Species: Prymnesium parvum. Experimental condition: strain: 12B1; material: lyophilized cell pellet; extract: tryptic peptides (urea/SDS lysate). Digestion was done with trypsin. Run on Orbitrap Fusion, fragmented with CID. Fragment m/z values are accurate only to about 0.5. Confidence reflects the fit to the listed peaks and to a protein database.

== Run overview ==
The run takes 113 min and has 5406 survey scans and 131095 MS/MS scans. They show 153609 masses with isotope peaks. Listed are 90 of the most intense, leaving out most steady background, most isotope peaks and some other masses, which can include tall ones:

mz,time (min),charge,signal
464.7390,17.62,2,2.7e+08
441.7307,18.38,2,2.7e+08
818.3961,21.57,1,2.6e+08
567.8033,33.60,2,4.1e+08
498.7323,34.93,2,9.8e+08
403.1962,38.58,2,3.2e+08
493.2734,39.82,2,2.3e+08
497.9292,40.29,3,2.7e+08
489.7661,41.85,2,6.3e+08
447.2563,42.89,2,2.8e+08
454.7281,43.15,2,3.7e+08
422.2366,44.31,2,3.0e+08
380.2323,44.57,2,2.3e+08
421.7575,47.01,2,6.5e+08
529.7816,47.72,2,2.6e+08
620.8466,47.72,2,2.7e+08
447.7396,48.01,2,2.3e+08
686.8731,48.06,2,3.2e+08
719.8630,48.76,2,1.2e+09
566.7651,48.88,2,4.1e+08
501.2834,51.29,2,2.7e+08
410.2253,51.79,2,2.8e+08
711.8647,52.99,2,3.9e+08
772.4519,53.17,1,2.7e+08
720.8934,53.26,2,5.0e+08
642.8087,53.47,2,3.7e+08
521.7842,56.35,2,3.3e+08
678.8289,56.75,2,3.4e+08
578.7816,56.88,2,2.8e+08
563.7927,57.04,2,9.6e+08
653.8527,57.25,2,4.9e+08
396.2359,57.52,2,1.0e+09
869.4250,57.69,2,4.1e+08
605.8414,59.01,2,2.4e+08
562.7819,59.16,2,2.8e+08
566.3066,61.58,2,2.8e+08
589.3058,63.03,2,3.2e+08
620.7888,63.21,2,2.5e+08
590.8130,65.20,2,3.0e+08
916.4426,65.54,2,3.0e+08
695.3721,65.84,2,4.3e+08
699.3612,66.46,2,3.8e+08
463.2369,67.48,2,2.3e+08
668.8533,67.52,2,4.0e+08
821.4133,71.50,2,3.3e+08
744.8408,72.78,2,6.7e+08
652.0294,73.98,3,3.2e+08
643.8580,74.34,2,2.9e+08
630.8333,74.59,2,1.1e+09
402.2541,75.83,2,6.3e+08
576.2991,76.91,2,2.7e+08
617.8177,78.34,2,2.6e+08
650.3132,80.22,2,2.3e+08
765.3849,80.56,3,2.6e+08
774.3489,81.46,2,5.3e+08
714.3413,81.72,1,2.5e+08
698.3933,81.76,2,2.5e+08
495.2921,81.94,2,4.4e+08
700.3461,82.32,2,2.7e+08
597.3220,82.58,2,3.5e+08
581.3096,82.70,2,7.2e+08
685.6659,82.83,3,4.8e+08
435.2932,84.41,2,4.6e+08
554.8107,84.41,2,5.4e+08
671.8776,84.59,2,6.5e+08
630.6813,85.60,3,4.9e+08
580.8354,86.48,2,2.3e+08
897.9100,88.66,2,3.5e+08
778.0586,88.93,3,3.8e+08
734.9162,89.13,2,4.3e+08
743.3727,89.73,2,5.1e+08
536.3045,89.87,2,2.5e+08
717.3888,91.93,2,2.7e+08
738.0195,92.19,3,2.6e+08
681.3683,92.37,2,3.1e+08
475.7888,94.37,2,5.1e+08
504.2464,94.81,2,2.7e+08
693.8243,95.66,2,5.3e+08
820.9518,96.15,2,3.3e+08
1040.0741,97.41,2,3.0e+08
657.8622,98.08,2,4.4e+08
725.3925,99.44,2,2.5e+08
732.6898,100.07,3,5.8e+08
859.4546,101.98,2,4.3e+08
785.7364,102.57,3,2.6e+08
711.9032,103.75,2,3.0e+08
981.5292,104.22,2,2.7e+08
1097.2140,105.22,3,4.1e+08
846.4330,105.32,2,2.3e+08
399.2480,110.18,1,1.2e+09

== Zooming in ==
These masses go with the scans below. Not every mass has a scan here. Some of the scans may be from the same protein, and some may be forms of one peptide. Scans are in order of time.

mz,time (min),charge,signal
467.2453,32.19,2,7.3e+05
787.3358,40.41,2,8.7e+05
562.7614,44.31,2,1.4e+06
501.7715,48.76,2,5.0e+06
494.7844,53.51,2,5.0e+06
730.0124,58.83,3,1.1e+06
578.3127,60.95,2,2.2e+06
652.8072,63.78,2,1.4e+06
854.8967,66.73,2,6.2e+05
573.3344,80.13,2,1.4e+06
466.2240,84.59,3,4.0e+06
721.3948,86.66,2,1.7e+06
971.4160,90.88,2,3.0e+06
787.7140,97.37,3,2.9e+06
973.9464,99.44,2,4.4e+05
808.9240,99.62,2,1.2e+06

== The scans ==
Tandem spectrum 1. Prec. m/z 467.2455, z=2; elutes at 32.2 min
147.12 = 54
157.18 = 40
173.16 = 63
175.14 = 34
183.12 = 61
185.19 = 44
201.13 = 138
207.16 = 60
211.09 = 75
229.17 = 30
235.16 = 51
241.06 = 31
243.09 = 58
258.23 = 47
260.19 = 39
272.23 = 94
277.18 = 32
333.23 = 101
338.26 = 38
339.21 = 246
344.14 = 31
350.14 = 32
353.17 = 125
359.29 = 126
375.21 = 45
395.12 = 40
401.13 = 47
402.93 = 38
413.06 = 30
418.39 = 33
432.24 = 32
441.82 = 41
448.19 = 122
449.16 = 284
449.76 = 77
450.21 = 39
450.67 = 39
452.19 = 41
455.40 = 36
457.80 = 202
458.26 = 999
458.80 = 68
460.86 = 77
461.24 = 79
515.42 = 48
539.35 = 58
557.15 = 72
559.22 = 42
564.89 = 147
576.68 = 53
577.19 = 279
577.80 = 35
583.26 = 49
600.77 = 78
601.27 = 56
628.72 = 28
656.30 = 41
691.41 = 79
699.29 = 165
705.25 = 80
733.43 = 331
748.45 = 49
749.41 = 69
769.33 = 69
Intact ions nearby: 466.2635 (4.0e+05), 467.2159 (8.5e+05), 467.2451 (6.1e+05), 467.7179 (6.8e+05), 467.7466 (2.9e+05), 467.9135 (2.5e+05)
Candidate: ELTNTEVK - low, 50%
Fragment matches:
ion	m/z
y1	147.12
y2-NH3	229.17
b2	243.09
b3	344.14
y3	375.21
b5	559.22
y6	691.41
b7-H2O	769.33

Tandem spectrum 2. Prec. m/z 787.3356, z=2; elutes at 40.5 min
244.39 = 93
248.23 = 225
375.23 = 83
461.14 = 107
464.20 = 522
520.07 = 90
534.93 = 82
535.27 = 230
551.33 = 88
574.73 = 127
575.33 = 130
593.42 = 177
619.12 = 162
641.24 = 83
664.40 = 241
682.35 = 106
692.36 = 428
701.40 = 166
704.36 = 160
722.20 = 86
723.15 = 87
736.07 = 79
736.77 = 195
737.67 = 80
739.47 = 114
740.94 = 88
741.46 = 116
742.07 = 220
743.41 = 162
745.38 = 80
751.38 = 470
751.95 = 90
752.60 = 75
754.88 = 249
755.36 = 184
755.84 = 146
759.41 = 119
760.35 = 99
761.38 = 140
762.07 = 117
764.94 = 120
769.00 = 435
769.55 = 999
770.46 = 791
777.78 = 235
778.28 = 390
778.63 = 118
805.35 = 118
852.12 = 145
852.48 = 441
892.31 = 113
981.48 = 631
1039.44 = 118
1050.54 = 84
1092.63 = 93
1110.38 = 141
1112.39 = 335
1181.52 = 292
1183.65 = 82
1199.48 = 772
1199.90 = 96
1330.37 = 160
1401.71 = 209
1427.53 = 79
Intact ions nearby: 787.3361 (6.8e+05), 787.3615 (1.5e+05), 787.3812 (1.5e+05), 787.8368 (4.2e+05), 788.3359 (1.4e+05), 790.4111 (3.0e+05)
Candidate: TAAMSMETSEASETK - high, 99%
Fragment matches:
ion	m/z
y2	248.23
b4	375.23
y4	464.20
y5	535.27
b6-H2O	575.33
b6	593.42
y6	664.40
y13-H2O++	692.36
y13++	701.40
b7-H2O	704.36
b7	722.20
y14++	736.77
y7	751.38
p-H2O++	778.28
b8-H2O	805.35
y8	852.48
b9-H2O	892.31
y9	981.48
b10	1039.44
b11	1110.38
y10	1112.39
y11-H2O	1181.52
y11	1199.48
y13	1401.71
b14	1427.53

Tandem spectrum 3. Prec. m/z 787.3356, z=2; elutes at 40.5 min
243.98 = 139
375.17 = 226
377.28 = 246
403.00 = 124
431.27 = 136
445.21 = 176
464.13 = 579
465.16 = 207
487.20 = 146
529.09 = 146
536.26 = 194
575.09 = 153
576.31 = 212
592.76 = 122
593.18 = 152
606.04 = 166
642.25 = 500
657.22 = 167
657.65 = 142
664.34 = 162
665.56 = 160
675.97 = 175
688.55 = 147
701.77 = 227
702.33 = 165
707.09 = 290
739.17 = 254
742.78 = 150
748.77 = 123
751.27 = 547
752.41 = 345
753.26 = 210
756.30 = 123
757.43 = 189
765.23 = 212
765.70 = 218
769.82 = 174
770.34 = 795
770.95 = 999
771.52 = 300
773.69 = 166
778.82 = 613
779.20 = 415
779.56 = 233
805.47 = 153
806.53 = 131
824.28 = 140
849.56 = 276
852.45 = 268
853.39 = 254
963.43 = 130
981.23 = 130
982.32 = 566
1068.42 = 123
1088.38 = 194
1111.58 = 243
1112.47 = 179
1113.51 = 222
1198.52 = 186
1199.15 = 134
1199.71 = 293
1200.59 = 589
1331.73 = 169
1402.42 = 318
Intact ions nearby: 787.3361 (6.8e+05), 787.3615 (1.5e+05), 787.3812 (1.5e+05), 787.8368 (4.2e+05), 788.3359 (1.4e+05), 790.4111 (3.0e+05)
The same precursor as scan 2 and at about the same time. The peaks in common include that scan's b4, b6, y4, y6, y7, y8, y9 and y11.
Candidate: TAAMSMETSEASETK - high, 99%
Fragment matches:
ion	m/z
b3	243.98
b4	375.17
y3	377.28
y4	464.13
y4 iso1	465.16
b6	593.18
y6	664.34
y7	751.27
y7 iso1	752.41
p-H2O++	778.82
p-NH3++	779.20
b8-H2O	805.47
y8	852.45
y9-H2O	963.43
y9	981.23
y11	1199.71

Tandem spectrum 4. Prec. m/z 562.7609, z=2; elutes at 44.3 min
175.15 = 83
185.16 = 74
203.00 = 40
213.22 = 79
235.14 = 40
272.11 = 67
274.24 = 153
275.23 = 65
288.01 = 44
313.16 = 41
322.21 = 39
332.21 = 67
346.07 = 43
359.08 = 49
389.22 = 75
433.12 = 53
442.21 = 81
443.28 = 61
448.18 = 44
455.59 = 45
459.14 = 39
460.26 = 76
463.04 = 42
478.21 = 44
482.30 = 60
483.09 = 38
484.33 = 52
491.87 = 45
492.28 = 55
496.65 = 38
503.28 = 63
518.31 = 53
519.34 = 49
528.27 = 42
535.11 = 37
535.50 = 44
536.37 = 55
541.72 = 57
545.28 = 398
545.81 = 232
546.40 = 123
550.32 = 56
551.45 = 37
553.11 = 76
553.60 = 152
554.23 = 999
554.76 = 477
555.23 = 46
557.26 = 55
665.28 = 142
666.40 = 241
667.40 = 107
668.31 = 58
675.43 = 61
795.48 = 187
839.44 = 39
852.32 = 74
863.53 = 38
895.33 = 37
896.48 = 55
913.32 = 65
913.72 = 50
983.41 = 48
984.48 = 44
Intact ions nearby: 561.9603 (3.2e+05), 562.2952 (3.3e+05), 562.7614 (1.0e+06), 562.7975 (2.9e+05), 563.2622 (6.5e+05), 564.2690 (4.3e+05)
Candidate: AASTEFEDVR - high, 99%
Fragment matches:
ion	m/z
y1	175.15
y2	274.24
b4-H2O	313.16
y3	389.22
b5-H2O	442.21
b5	460.26
y4	518.31
p-H2O++	553.60
y5	665.28

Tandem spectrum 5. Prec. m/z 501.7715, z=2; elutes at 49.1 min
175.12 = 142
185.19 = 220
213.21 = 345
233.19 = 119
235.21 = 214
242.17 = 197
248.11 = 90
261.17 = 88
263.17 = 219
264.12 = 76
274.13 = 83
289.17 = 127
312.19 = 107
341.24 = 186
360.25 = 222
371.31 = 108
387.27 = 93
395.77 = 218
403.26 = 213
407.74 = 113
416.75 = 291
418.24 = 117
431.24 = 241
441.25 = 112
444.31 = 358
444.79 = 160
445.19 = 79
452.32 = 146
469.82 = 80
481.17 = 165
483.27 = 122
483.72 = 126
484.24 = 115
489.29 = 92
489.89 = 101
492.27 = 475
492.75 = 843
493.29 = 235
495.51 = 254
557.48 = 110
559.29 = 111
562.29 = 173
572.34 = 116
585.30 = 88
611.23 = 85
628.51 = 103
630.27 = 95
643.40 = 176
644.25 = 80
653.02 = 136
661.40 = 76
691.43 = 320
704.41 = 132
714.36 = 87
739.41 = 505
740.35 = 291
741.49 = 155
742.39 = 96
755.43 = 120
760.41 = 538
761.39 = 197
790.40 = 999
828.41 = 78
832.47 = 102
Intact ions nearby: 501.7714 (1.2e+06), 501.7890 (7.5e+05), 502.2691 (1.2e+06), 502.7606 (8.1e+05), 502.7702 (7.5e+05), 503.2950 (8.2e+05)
Candidate: LVVEMAANR - high, 99%
Fragment matches:
ion	m/z
y1	175.12
a2	185.19
b2	213.21
y2	289.17
b3	312.19
y3	360.25
y7++	395.77
y4	431.24
b4	441.25
p-H2O++	492.75
y5	562.29
b5	572.34
b6	643.40
b6 iso1	644.25
y6	691.43
b7	714.36
y7	790.40
b8	828.41

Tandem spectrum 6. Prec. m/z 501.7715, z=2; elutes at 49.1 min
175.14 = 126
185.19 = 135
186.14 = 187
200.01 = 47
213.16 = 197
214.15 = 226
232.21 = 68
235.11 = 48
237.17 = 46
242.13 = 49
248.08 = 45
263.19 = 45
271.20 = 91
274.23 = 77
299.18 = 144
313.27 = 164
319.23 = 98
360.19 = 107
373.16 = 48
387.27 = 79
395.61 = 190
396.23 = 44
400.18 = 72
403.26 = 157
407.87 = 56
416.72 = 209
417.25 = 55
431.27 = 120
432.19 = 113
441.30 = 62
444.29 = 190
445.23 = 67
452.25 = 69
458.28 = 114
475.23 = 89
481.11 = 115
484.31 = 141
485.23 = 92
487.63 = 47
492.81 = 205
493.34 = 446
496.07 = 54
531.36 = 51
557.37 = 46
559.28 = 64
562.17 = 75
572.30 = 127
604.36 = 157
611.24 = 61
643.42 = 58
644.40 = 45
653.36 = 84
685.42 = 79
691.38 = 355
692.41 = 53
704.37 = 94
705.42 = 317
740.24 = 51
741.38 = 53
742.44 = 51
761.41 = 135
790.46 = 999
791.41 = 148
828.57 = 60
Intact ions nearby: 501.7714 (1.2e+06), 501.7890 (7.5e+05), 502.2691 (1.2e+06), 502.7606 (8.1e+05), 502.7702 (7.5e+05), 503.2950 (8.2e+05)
The same precursor as scan 5 and at about the same time. Shared peaks include scan 5's b5, b6, b8, y1, y3, y4, y6 and y7.
Candidate: LVVEMAANR - high, 99%
Fragment matches:
ion	m/z
y1	175.14
a2	185.19
b2	213.16
y2-H2O	271.20
y3	360.19
y4	431.27
b4	441.30
p-H2O++	492.81
b5	572.30
b6	643.42
y6	691.38
y6 iso1	692.41
y7	790.46
y7 iso1	791.41
b8	828.57

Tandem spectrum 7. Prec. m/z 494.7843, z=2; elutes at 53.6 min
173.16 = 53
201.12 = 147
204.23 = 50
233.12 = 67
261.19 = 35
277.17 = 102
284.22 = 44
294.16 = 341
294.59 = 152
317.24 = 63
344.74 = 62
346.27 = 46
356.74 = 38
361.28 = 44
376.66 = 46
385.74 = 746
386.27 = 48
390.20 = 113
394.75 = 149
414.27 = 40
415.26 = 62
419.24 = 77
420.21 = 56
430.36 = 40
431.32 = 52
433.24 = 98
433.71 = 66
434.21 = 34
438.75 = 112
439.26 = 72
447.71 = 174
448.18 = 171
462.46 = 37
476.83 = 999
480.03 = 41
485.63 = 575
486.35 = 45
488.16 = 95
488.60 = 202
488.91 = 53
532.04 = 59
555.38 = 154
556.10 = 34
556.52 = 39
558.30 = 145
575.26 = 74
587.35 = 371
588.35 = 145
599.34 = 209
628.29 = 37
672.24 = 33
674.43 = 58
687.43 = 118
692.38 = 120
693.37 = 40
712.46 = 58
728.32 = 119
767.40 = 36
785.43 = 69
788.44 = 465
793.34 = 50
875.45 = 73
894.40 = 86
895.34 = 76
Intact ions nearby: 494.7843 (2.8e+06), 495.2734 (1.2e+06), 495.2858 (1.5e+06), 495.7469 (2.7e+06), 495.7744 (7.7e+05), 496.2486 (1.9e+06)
Candidate: ISTEGALLGK - high, 99%
Fragment matches:
ion	m/z
a2	173.16
b2	201.12
y2	204.23
b3-H2O	284.22
y3	317.24
y8-H2O++	385.74
y8++	394.75
y4	430.36
b4	431.32
p-H2O++	485.63
b5	488.16
y6	558.30
y7	687.43
b8-H2O	767.40
b8	785.43
y8	788.44
y9	875.45

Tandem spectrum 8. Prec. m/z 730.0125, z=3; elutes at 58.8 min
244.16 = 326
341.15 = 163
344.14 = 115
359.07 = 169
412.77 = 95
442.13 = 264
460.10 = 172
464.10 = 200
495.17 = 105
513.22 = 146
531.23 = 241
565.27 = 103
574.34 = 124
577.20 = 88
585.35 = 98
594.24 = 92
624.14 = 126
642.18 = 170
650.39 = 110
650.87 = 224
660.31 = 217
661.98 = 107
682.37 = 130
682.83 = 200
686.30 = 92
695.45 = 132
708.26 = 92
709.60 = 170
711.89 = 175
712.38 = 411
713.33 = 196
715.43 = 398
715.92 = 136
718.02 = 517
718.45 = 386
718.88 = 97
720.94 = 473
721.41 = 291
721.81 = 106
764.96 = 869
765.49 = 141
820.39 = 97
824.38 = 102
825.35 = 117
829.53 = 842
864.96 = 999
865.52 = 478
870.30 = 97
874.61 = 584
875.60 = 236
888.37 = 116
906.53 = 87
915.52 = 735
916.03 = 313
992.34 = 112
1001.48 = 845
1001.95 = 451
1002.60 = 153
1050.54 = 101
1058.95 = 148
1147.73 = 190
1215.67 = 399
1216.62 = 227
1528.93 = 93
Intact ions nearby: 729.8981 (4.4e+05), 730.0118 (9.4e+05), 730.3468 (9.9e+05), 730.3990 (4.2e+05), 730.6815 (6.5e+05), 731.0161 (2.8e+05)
Candidate: ADGDTAEVELQHSGQTITTSK - high, 99%
Fragment matches:
ion	m/z
b3	244.16
b4-H2O	341.15
b4	359.07
b5-H2O	442.13
b5	460.10
b6-H2O	513.22
b6	531.23
b11++	565.27
y16+++	577.20
y11++	594.24
b7-H2O or y12-H2O++	642.18
y6	650.39
y12++	650.87
b7	660.31
y13++	715.43
y14++	764.96
y15++	829.53
y16++	864.96
b9-H2O	870.30
b9	888.37
y17-H2O++	906.53
y17++	915.52
y19++	1001.95
y20++	1058.95
y14	1528.93

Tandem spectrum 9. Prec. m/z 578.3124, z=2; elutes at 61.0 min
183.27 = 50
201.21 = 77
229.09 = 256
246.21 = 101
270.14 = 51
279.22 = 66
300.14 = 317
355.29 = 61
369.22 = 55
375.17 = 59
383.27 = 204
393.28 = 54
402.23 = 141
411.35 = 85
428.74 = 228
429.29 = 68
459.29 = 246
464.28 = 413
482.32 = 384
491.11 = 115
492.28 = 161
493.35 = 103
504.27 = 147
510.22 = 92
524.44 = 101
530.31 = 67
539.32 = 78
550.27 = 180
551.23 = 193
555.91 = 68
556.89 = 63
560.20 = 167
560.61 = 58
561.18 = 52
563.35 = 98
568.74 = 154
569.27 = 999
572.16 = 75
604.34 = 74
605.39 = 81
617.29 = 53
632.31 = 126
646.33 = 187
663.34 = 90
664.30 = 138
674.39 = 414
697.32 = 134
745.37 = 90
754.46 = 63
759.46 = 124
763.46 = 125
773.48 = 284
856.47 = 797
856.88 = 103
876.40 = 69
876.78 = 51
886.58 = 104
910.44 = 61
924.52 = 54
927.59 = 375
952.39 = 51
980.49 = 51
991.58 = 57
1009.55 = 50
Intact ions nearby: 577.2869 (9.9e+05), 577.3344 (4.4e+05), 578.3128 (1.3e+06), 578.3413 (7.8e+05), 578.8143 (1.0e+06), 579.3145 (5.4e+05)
Candidate: LDAPLAAEEVK - high, 99%
Fragment matches:
ion	m/z
a2	201.21
b2	229.09
y2	246.21
b3	300.14
a4	369.22
y3	375.17
y8++	428.74
y9++	464.28
a5	482.32
b5-H2O	492.28
y4	504.27
b5	510.22
b6-H2O	563.35
p-H2O++	569.27
y6	646.33
y7	759.46
b8-H2O	763.46
y8	856.47
y9	927.59
b10-H2O	991.58
b10	1009.55

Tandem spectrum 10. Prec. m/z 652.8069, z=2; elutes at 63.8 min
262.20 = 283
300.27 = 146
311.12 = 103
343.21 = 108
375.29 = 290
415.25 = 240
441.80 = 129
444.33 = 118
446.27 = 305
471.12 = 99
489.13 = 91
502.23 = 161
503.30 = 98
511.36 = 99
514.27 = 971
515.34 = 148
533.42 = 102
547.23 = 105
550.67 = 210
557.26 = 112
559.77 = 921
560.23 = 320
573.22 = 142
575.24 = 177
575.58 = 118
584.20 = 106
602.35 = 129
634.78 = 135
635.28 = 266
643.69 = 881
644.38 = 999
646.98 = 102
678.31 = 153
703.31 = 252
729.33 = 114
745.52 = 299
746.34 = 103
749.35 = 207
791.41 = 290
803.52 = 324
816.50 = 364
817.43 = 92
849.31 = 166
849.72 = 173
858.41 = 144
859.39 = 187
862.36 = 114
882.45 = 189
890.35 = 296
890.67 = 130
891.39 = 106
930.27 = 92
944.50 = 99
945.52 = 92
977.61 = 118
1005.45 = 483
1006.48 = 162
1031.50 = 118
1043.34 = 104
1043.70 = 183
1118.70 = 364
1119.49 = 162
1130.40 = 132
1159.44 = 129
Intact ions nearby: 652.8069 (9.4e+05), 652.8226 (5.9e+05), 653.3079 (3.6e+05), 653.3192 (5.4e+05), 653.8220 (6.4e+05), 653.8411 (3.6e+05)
Candidate: SVLDSC(+57.02)EPELR - high, 99%
Fragment matches:
ion	m/z
b3	300.27
b4	415.25
b5	502.23
y4	514.27
y4 iso1	515.34
y9++	559.77
b7	791.41
y6	803.52
y7	890.35
y8	1005.45
y8 iso1	1006.48
y9	1118.70
b10	1130.40

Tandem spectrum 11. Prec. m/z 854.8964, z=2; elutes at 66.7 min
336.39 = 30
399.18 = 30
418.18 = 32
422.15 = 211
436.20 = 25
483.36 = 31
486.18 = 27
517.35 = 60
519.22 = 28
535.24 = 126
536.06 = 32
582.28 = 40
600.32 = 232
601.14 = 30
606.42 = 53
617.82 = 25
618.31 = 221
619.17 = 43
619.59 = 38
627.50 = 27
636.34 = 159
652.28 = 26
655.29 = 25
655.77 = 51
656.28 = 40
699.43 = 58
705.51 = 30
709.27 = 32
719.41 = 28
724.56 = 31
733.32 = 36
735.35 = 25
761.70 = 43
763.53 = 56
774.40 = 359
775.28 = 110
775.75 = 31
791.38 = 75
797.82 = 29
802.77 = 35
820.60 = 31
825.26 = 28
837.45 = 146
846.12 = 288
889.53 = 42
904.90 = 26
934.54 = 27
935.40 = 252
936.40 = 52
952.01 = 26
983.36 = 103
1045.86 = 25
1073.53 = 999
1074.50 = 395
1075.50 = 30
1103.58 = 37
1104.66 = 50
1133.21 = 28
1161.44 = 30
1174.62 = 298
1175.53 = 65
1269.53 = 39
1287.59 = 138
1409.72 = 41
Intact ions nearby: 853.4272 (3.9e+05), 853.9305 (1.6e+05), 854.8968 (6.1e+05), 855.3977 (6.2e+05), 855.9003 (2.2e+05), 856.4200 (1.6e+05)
Candidate: VSGGSFTPSDPAAIC(+57.02)SR - high, 99%
Fragment matches:
ion	m/z
y3	422.15
y4 or b6	535.24
y5	606.42
b7-H2O	618.31
b7-H2O iso1	619.17
b7	636.34
b8	733.32
y7	774.40
y7 iso1	775.28
p-H2O++	846.12
y8	889.53
b10	935.40
b10 iso1	936.40
y10	1073.53
y10 iso1	1074.50
b12	1103.58
y11 or b13	1174.62
b14-H2O	1269.53
b14	1287.59

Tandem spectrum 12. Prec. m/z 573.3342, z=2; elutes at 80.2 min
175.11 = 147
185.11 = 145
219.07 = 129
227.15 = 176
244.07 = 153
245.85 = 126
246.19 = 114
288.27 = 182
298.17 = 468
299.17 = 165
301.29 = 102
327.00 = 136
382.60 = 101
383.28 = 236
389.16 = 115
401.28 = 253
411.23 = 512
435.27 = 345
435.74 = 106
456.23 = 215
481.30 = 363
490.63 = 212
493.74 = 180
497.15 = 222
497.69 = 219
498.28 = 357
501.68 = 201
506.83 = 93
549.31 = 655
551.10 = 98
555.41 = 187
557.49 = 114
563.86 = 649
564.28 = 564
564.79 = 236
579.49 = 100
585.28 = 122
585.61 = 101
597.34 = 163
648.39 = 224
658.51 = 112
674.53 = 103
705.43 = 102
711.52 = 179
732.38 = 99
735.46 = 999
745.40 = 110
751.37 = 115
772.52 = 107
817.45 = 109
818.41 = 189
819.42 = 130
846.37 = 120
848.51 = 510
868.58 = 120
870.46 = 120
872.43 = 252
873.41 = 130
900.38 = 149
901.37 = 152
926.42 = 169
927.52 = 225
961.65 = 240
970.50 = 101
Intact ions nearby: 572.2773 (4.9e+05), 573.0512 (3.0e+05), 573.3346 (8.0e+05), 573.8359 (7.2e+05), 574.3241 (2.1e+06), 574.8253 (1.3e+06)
Candidate: AILISVNPYR - high, 99%
Fragment matches:
ion	m/z
y1	175.11
b2	185.11
b3	298.17
a4	383.28
b4	411.23
y3	435.27
y8++	481.30
b5	498.28
y4	549.31
p-H2O++	563.86
b6-H2O	579.49
b6	597.34
y5	648.39
b7	711.52
y6	735.46
y7	848.51
y8	961.65

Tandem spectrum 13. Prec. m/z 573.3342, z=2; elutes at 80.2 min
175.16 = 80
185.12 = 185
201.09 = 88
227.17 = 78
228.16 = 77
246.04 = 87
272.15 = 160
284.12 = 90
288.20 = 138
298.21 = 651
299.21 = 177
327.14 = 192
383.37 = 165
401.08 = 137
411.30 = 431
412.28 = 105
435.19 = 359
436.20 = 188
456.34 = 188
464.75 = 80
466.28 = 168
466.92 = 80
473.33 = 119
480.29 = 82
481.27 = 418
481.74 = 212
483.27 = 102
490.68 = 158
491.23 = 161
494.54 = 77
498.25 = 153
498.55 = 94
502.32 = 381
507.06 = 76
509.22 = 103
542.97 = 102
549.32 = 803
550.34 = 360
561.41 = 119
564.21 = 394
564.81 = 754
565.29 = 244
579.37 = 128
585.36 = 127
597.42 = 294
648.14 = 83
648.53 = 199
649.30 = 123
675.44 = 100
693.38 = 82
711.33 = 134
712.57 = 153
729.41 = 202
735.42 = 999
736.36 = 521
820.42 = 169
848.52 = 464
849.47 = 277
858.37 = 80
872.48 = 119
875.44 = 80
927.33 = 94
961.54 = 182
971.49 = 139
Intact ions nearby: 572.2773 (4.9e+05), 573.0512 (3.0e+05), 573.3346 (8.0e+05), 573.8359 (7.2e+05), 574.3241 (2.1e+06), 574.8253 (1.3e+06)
The same precursor as scan 12 and at about the same time. Shared peaks include scan 12's b6, y1, y3, y4, y6, y7, y8 and y8++.
Candidate: AILISVNPYR - high, 99%
Fragment matches:
ion	m/z
y1	175.16
b2	185.12
b3	298.21
a4	383.37
b4	411.30
b4 iso1	412.28
y3	435.19
b5-H2O	480.29
y8++	481.27
b5	498.25
y4	549.32
y4 iso1	550.34
p-H2O++	564.81
b6-H2O	579.37
b6	597.42
b7-H2O	693.38
y6	735.42
y6 iso1	736.36
y7	848.52
y7 iso1	849.47
y8	961.54
b9	971.49

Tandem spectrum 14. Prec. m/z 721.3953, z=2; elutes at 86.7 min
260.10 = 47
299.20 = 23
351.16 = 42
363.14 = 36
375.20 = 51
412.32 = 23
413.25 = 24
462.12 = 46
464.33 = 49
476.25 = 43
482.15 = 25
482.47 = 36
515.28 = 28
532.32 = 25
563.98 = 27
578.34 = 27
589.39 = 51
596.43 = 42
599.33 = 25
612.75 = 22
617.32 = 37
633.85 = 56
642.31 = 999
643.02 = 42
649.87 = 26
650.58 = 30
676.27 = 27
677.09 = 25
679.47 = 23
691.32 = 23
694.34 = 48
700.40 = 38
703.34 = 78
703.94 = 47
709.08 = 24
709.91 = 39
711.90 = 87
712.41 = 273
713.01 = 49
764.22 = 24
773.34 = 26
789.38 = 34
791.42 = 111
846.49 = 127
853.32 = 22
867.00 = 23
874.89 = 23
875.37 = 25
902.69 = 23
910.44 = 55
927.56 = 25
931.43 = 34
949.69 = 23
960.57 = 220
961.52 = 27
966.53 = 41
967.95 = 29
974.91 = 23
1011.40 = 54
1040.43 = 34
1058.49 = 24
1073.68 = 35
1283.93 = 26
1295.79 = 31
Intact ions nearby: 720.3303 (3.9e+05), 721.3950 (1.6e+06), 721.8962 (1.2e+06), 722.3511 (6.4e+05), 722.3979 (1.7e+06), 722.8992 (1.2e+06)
Candidate: SAPLLNGAELTDIK - high, 99%
Fragment matches:
ion	m/z
b4-H2O	351.16
y3	375.20
b5-H2O	464.33
y4	476.25
b5	482.47
b6-H2O	578.34
y5	589.39
b6	596.43
y12++	642.31
y6-H2O	700.40
p-H2O++	712.41
y7	789.38
y8	846.49
y9	960.57
y9 iso1	961.52
b10	966.53
y10	1073.68
b13	1295.79

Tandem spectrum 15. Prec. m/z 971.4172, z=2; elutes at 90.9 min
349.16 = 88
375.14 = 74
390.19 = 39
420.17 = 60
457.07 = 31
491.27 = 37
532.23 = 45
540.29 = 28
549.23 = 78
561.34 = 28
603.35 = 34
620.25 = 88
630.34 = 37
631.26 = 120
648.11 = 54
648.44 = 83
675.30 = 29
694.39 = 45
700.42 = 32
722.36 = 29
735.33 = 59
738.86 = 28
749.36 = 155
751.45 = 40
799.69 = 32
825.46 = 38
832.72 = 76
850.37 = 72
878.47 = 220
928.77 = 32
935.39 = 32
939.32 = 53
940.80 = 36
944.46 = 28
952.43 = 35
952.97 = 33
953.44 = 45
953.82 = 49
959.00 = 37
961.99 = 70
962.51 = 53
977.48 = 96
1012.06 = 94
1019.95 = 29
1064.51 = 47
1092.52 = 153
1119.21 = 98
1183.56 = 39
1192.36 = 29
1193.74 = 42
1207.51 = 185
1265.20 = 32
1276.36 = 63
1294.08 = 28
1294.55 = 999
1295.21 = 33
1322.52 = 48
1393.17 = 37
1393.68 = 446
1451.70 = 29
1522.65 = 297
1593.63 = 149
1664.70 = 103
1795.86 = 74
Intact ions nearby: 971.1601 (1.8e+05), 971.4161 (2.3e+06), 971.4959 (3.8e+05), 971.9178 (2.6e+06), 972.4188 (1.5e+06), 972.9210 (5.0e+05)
Candidate: YNAAEVSDDVEEETGWK - high, 99%
Fragment matches:
ion	m/z
b3	349.16
y3	390.19
b4	420.17
y4	491.27
b5-NH3	532.23
b5	549.23
y5-NH3	603.35
y5	620.25
b6-H2O	630.34
b6-NH3	631.26
b6	648.44
b7	735.33
y6	749.36
b8	850.37
y7	878.47
p-H2O++	962.51
y8	977.48
b10	1064.51
y9	1092.52
y10	1207.51
y11	1294.55
b12	1322.52
y12	1393.68
b13	1451.70
y13	1522.65
y14	1593.63
y15	1664.70
b16	1795.86

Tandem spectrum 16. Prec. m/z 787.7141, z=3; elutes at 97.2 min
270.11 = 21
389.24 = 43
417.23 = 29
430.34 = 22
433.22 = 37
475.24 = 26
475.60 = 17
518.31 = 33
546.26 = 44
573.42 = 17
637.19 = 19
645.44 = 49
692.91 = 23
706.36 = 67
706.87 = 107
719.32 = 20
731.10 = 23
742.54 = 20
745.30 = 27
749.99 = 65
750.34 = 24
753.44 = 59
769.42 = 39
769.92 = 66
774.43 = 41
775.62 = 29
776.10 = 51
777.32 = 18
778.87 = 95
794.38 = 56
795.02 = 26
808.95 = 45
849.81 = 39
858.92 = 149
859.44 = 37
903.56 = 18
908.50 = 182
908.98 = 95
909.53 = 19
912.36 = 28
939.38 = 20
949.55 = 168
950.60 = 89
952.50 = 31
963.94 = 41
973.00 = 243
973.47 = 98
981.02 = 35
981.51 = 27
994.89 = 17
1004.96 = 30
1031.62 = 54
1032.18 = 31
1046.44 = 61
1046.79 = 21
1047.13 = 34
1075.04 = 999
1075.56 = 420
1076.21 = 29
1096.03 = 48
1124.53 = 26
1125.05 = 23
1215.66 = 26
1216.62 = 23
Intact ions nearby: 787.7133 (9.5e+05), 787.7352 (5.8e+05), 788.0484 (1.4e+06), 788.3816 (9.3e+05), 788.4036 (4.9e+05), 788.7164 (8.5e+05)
Candidate: IVGFEVEPSSIEHEYSQPWK - high, 99%
Fragment matches:
ion	m/z
b3	270.11
b4	417.23
y3	430.34
b5	546.26
b7	774.43
y13++	794.38
y14++ or b15++	858.92
y15++	908.50
y16++	973.00
y17++	1046.79
y18++	1075.04
y19++	1124.53

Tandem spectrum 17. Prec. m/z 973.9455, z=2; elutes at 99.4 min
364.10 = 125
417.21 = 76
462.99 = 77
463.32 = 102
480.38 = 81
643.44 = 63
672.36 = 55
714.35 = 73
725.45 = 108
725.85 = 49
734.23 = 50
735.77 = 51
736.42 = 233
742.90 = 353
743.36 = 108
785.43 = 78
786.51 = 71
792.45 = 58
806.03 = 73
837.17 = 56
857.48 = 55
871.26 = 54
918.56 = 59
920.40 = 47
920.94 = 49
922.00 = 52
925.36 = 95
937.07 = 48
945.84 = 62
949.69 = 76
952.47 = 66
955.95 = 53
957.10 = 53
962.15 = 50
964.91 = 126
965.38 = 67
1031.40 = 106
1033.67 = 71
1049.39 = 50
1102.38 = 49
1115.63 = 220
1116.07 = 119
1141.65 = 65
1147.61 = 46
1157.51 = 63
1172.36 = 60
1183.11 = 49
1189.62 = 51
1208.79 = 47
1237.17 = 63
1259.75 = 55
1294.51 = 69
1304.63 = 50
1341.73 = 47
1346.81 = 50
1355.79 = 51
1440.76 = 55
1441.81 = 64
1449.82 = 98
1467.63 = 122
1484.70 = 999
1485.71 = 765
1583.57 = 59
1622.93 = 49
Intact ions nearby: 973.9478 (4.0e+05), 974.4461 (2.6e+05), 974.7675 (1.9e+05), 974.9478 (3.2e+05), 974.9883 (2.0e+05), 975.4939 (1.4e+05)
Candidate: EAYVPMDDGALAAYYAAR - high, 99%
Fragment matches:
ion	m/z
b3	364.10
b4 or y4-NH3	463.32
y4	480.38
y5	643.44
y6	714.35
y14++	742.90
y7	785.43
y15++	792.45
y9-NH3	952.47
p-H2O++	964.91
b10-H2O	1031.40
b10	1049.39
y11	1141.65
b13	1304.63
b14	1467.63
y14	1484.70
y14 iso1	1485.71

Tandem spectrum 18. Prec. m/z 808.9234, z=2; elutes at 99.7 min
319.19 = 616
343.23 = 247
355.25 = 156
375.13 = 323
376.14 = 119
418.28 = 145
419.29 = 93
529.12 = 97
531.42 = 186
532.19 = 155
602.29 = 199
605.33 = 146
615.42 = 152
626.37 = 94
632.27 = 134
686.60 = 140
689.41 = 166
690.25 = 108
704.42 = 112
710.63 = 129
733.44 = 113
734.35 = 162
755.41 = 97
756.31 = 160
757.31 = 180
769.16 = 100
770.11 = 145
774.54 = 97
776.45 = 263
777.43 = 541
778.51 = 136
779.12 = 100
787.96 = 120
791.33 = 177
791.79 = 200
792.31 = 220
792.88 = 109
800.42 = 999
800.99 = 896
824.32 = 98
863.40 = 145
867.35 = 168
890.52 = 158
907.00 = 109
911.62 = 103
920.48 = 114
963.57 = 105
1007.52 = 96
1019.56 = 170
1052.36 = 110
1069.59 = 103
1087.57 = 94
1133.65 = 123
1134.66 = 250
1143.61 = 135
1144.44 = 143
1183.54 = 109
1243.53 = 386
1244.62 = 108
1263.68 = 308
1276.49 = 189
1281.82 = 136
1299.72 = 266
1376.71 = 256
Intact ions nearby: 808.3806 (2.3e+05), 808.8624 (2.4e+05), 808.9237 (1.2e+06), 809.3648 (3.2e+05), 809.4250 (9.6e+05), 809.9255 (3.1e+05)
Candidate: QLIEDELSSALVSGR - high, 99%
Fragment matches:
ion	m/z
y3	319.19
b3	355.25
y4	418.28
y5	531.42
y6	602.29
y7	689.41
y8	776.45
p-H2O++	800.42
b7-NH3	824.32
b10-NH3	1069.59
y11	1133.65

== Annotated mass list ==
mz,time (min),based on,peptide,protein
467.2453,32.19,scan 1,ELTNTEVK (uncertain),"Transmembrane 9 superfamily member (A0AB34JB75), if the peptide is right"
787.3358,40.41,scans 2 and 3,TAAMSMETSEASETK,Myosin motor domain-containing protein (A0AB34J8H1)
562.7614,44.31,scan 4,AASTEFEDVR,Myosin motor domain-containing protein (A0AB34J8H1)
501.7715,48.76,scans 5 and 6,LVVEMAANR,Myosin motor domain-containing protein (A0AB34J8H1)
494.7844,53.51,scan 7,ISTEGALLGK,Myosin motor domain-containing protein (A0AB34J8H1)
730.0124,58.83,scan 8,ADGDTAEVELQHSGQTITTSK,Myosin motor domain-containing protein (A0AB34J8H1)
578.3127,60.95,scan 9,LDAPLAAEEVK,Myosin motor domain-containing protein (A0AB34J8H1)
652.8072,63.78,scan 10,SVLDSC(+57.02)EPELR,Myosin motor domain-containing protein (A0AB34J8H1)
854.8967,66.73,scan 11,VSGGSFTPSDPAAIC(+57.02)SR,Myosin motor domain-containing protein (A0AB34J8H1)
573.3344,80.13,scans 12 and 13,AILISVNPYR,Myosin motor domain-containing protein (A0AB34J8H1)
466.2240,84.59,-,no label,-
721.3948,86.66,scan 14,SAPLLNGAELTDIK,Myosin motor domain-containing protein (A0AB34J8H1)
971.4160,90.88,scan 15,YNAAEVSDDVEEETGWK,Transmembrane 9 superfamily member (A0AB34JB75)
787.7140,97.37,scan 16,IVGFEVEPSSIEHEYSQPWK,Transmembrane 9 superfamily member (A0AB34JB75)
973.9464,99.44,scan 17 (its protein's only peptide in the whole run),EAYVPMDDGALAAYYAAR,Nitroreductase domain-containing protein (A0AB34IF60) (rests on one peptide)
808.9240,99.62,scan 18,QLIEDELSSALVSGR,Myosin motor domain-containing protein (A0AB34J8H1)

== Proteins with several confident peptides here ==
- Scans 2, 3, 4, 5, 6, 7, 8, 9, 10, 11, 12, 13, 14 and 18: 11 peptides of Myosin motor domain-containing protein (AB1Y20_003988, A0AB34J8H1). These scans cover residues 209-229, 276-285, 932-945, 1160-1168, 1588-1597, 1861-1871, 2258-2267, 3009-3025, 3556-3566, 3583-3597 and 3857-3871 of its 3960 residues.
- Scans 15 and 16: 2 peptides of Transmembrane 9 superfamily member (AB1Y20_002246, A0AB34JB75). These scans cover residues 204-223 and 315-331 of its 645 residues. Scan 1 may belong here too.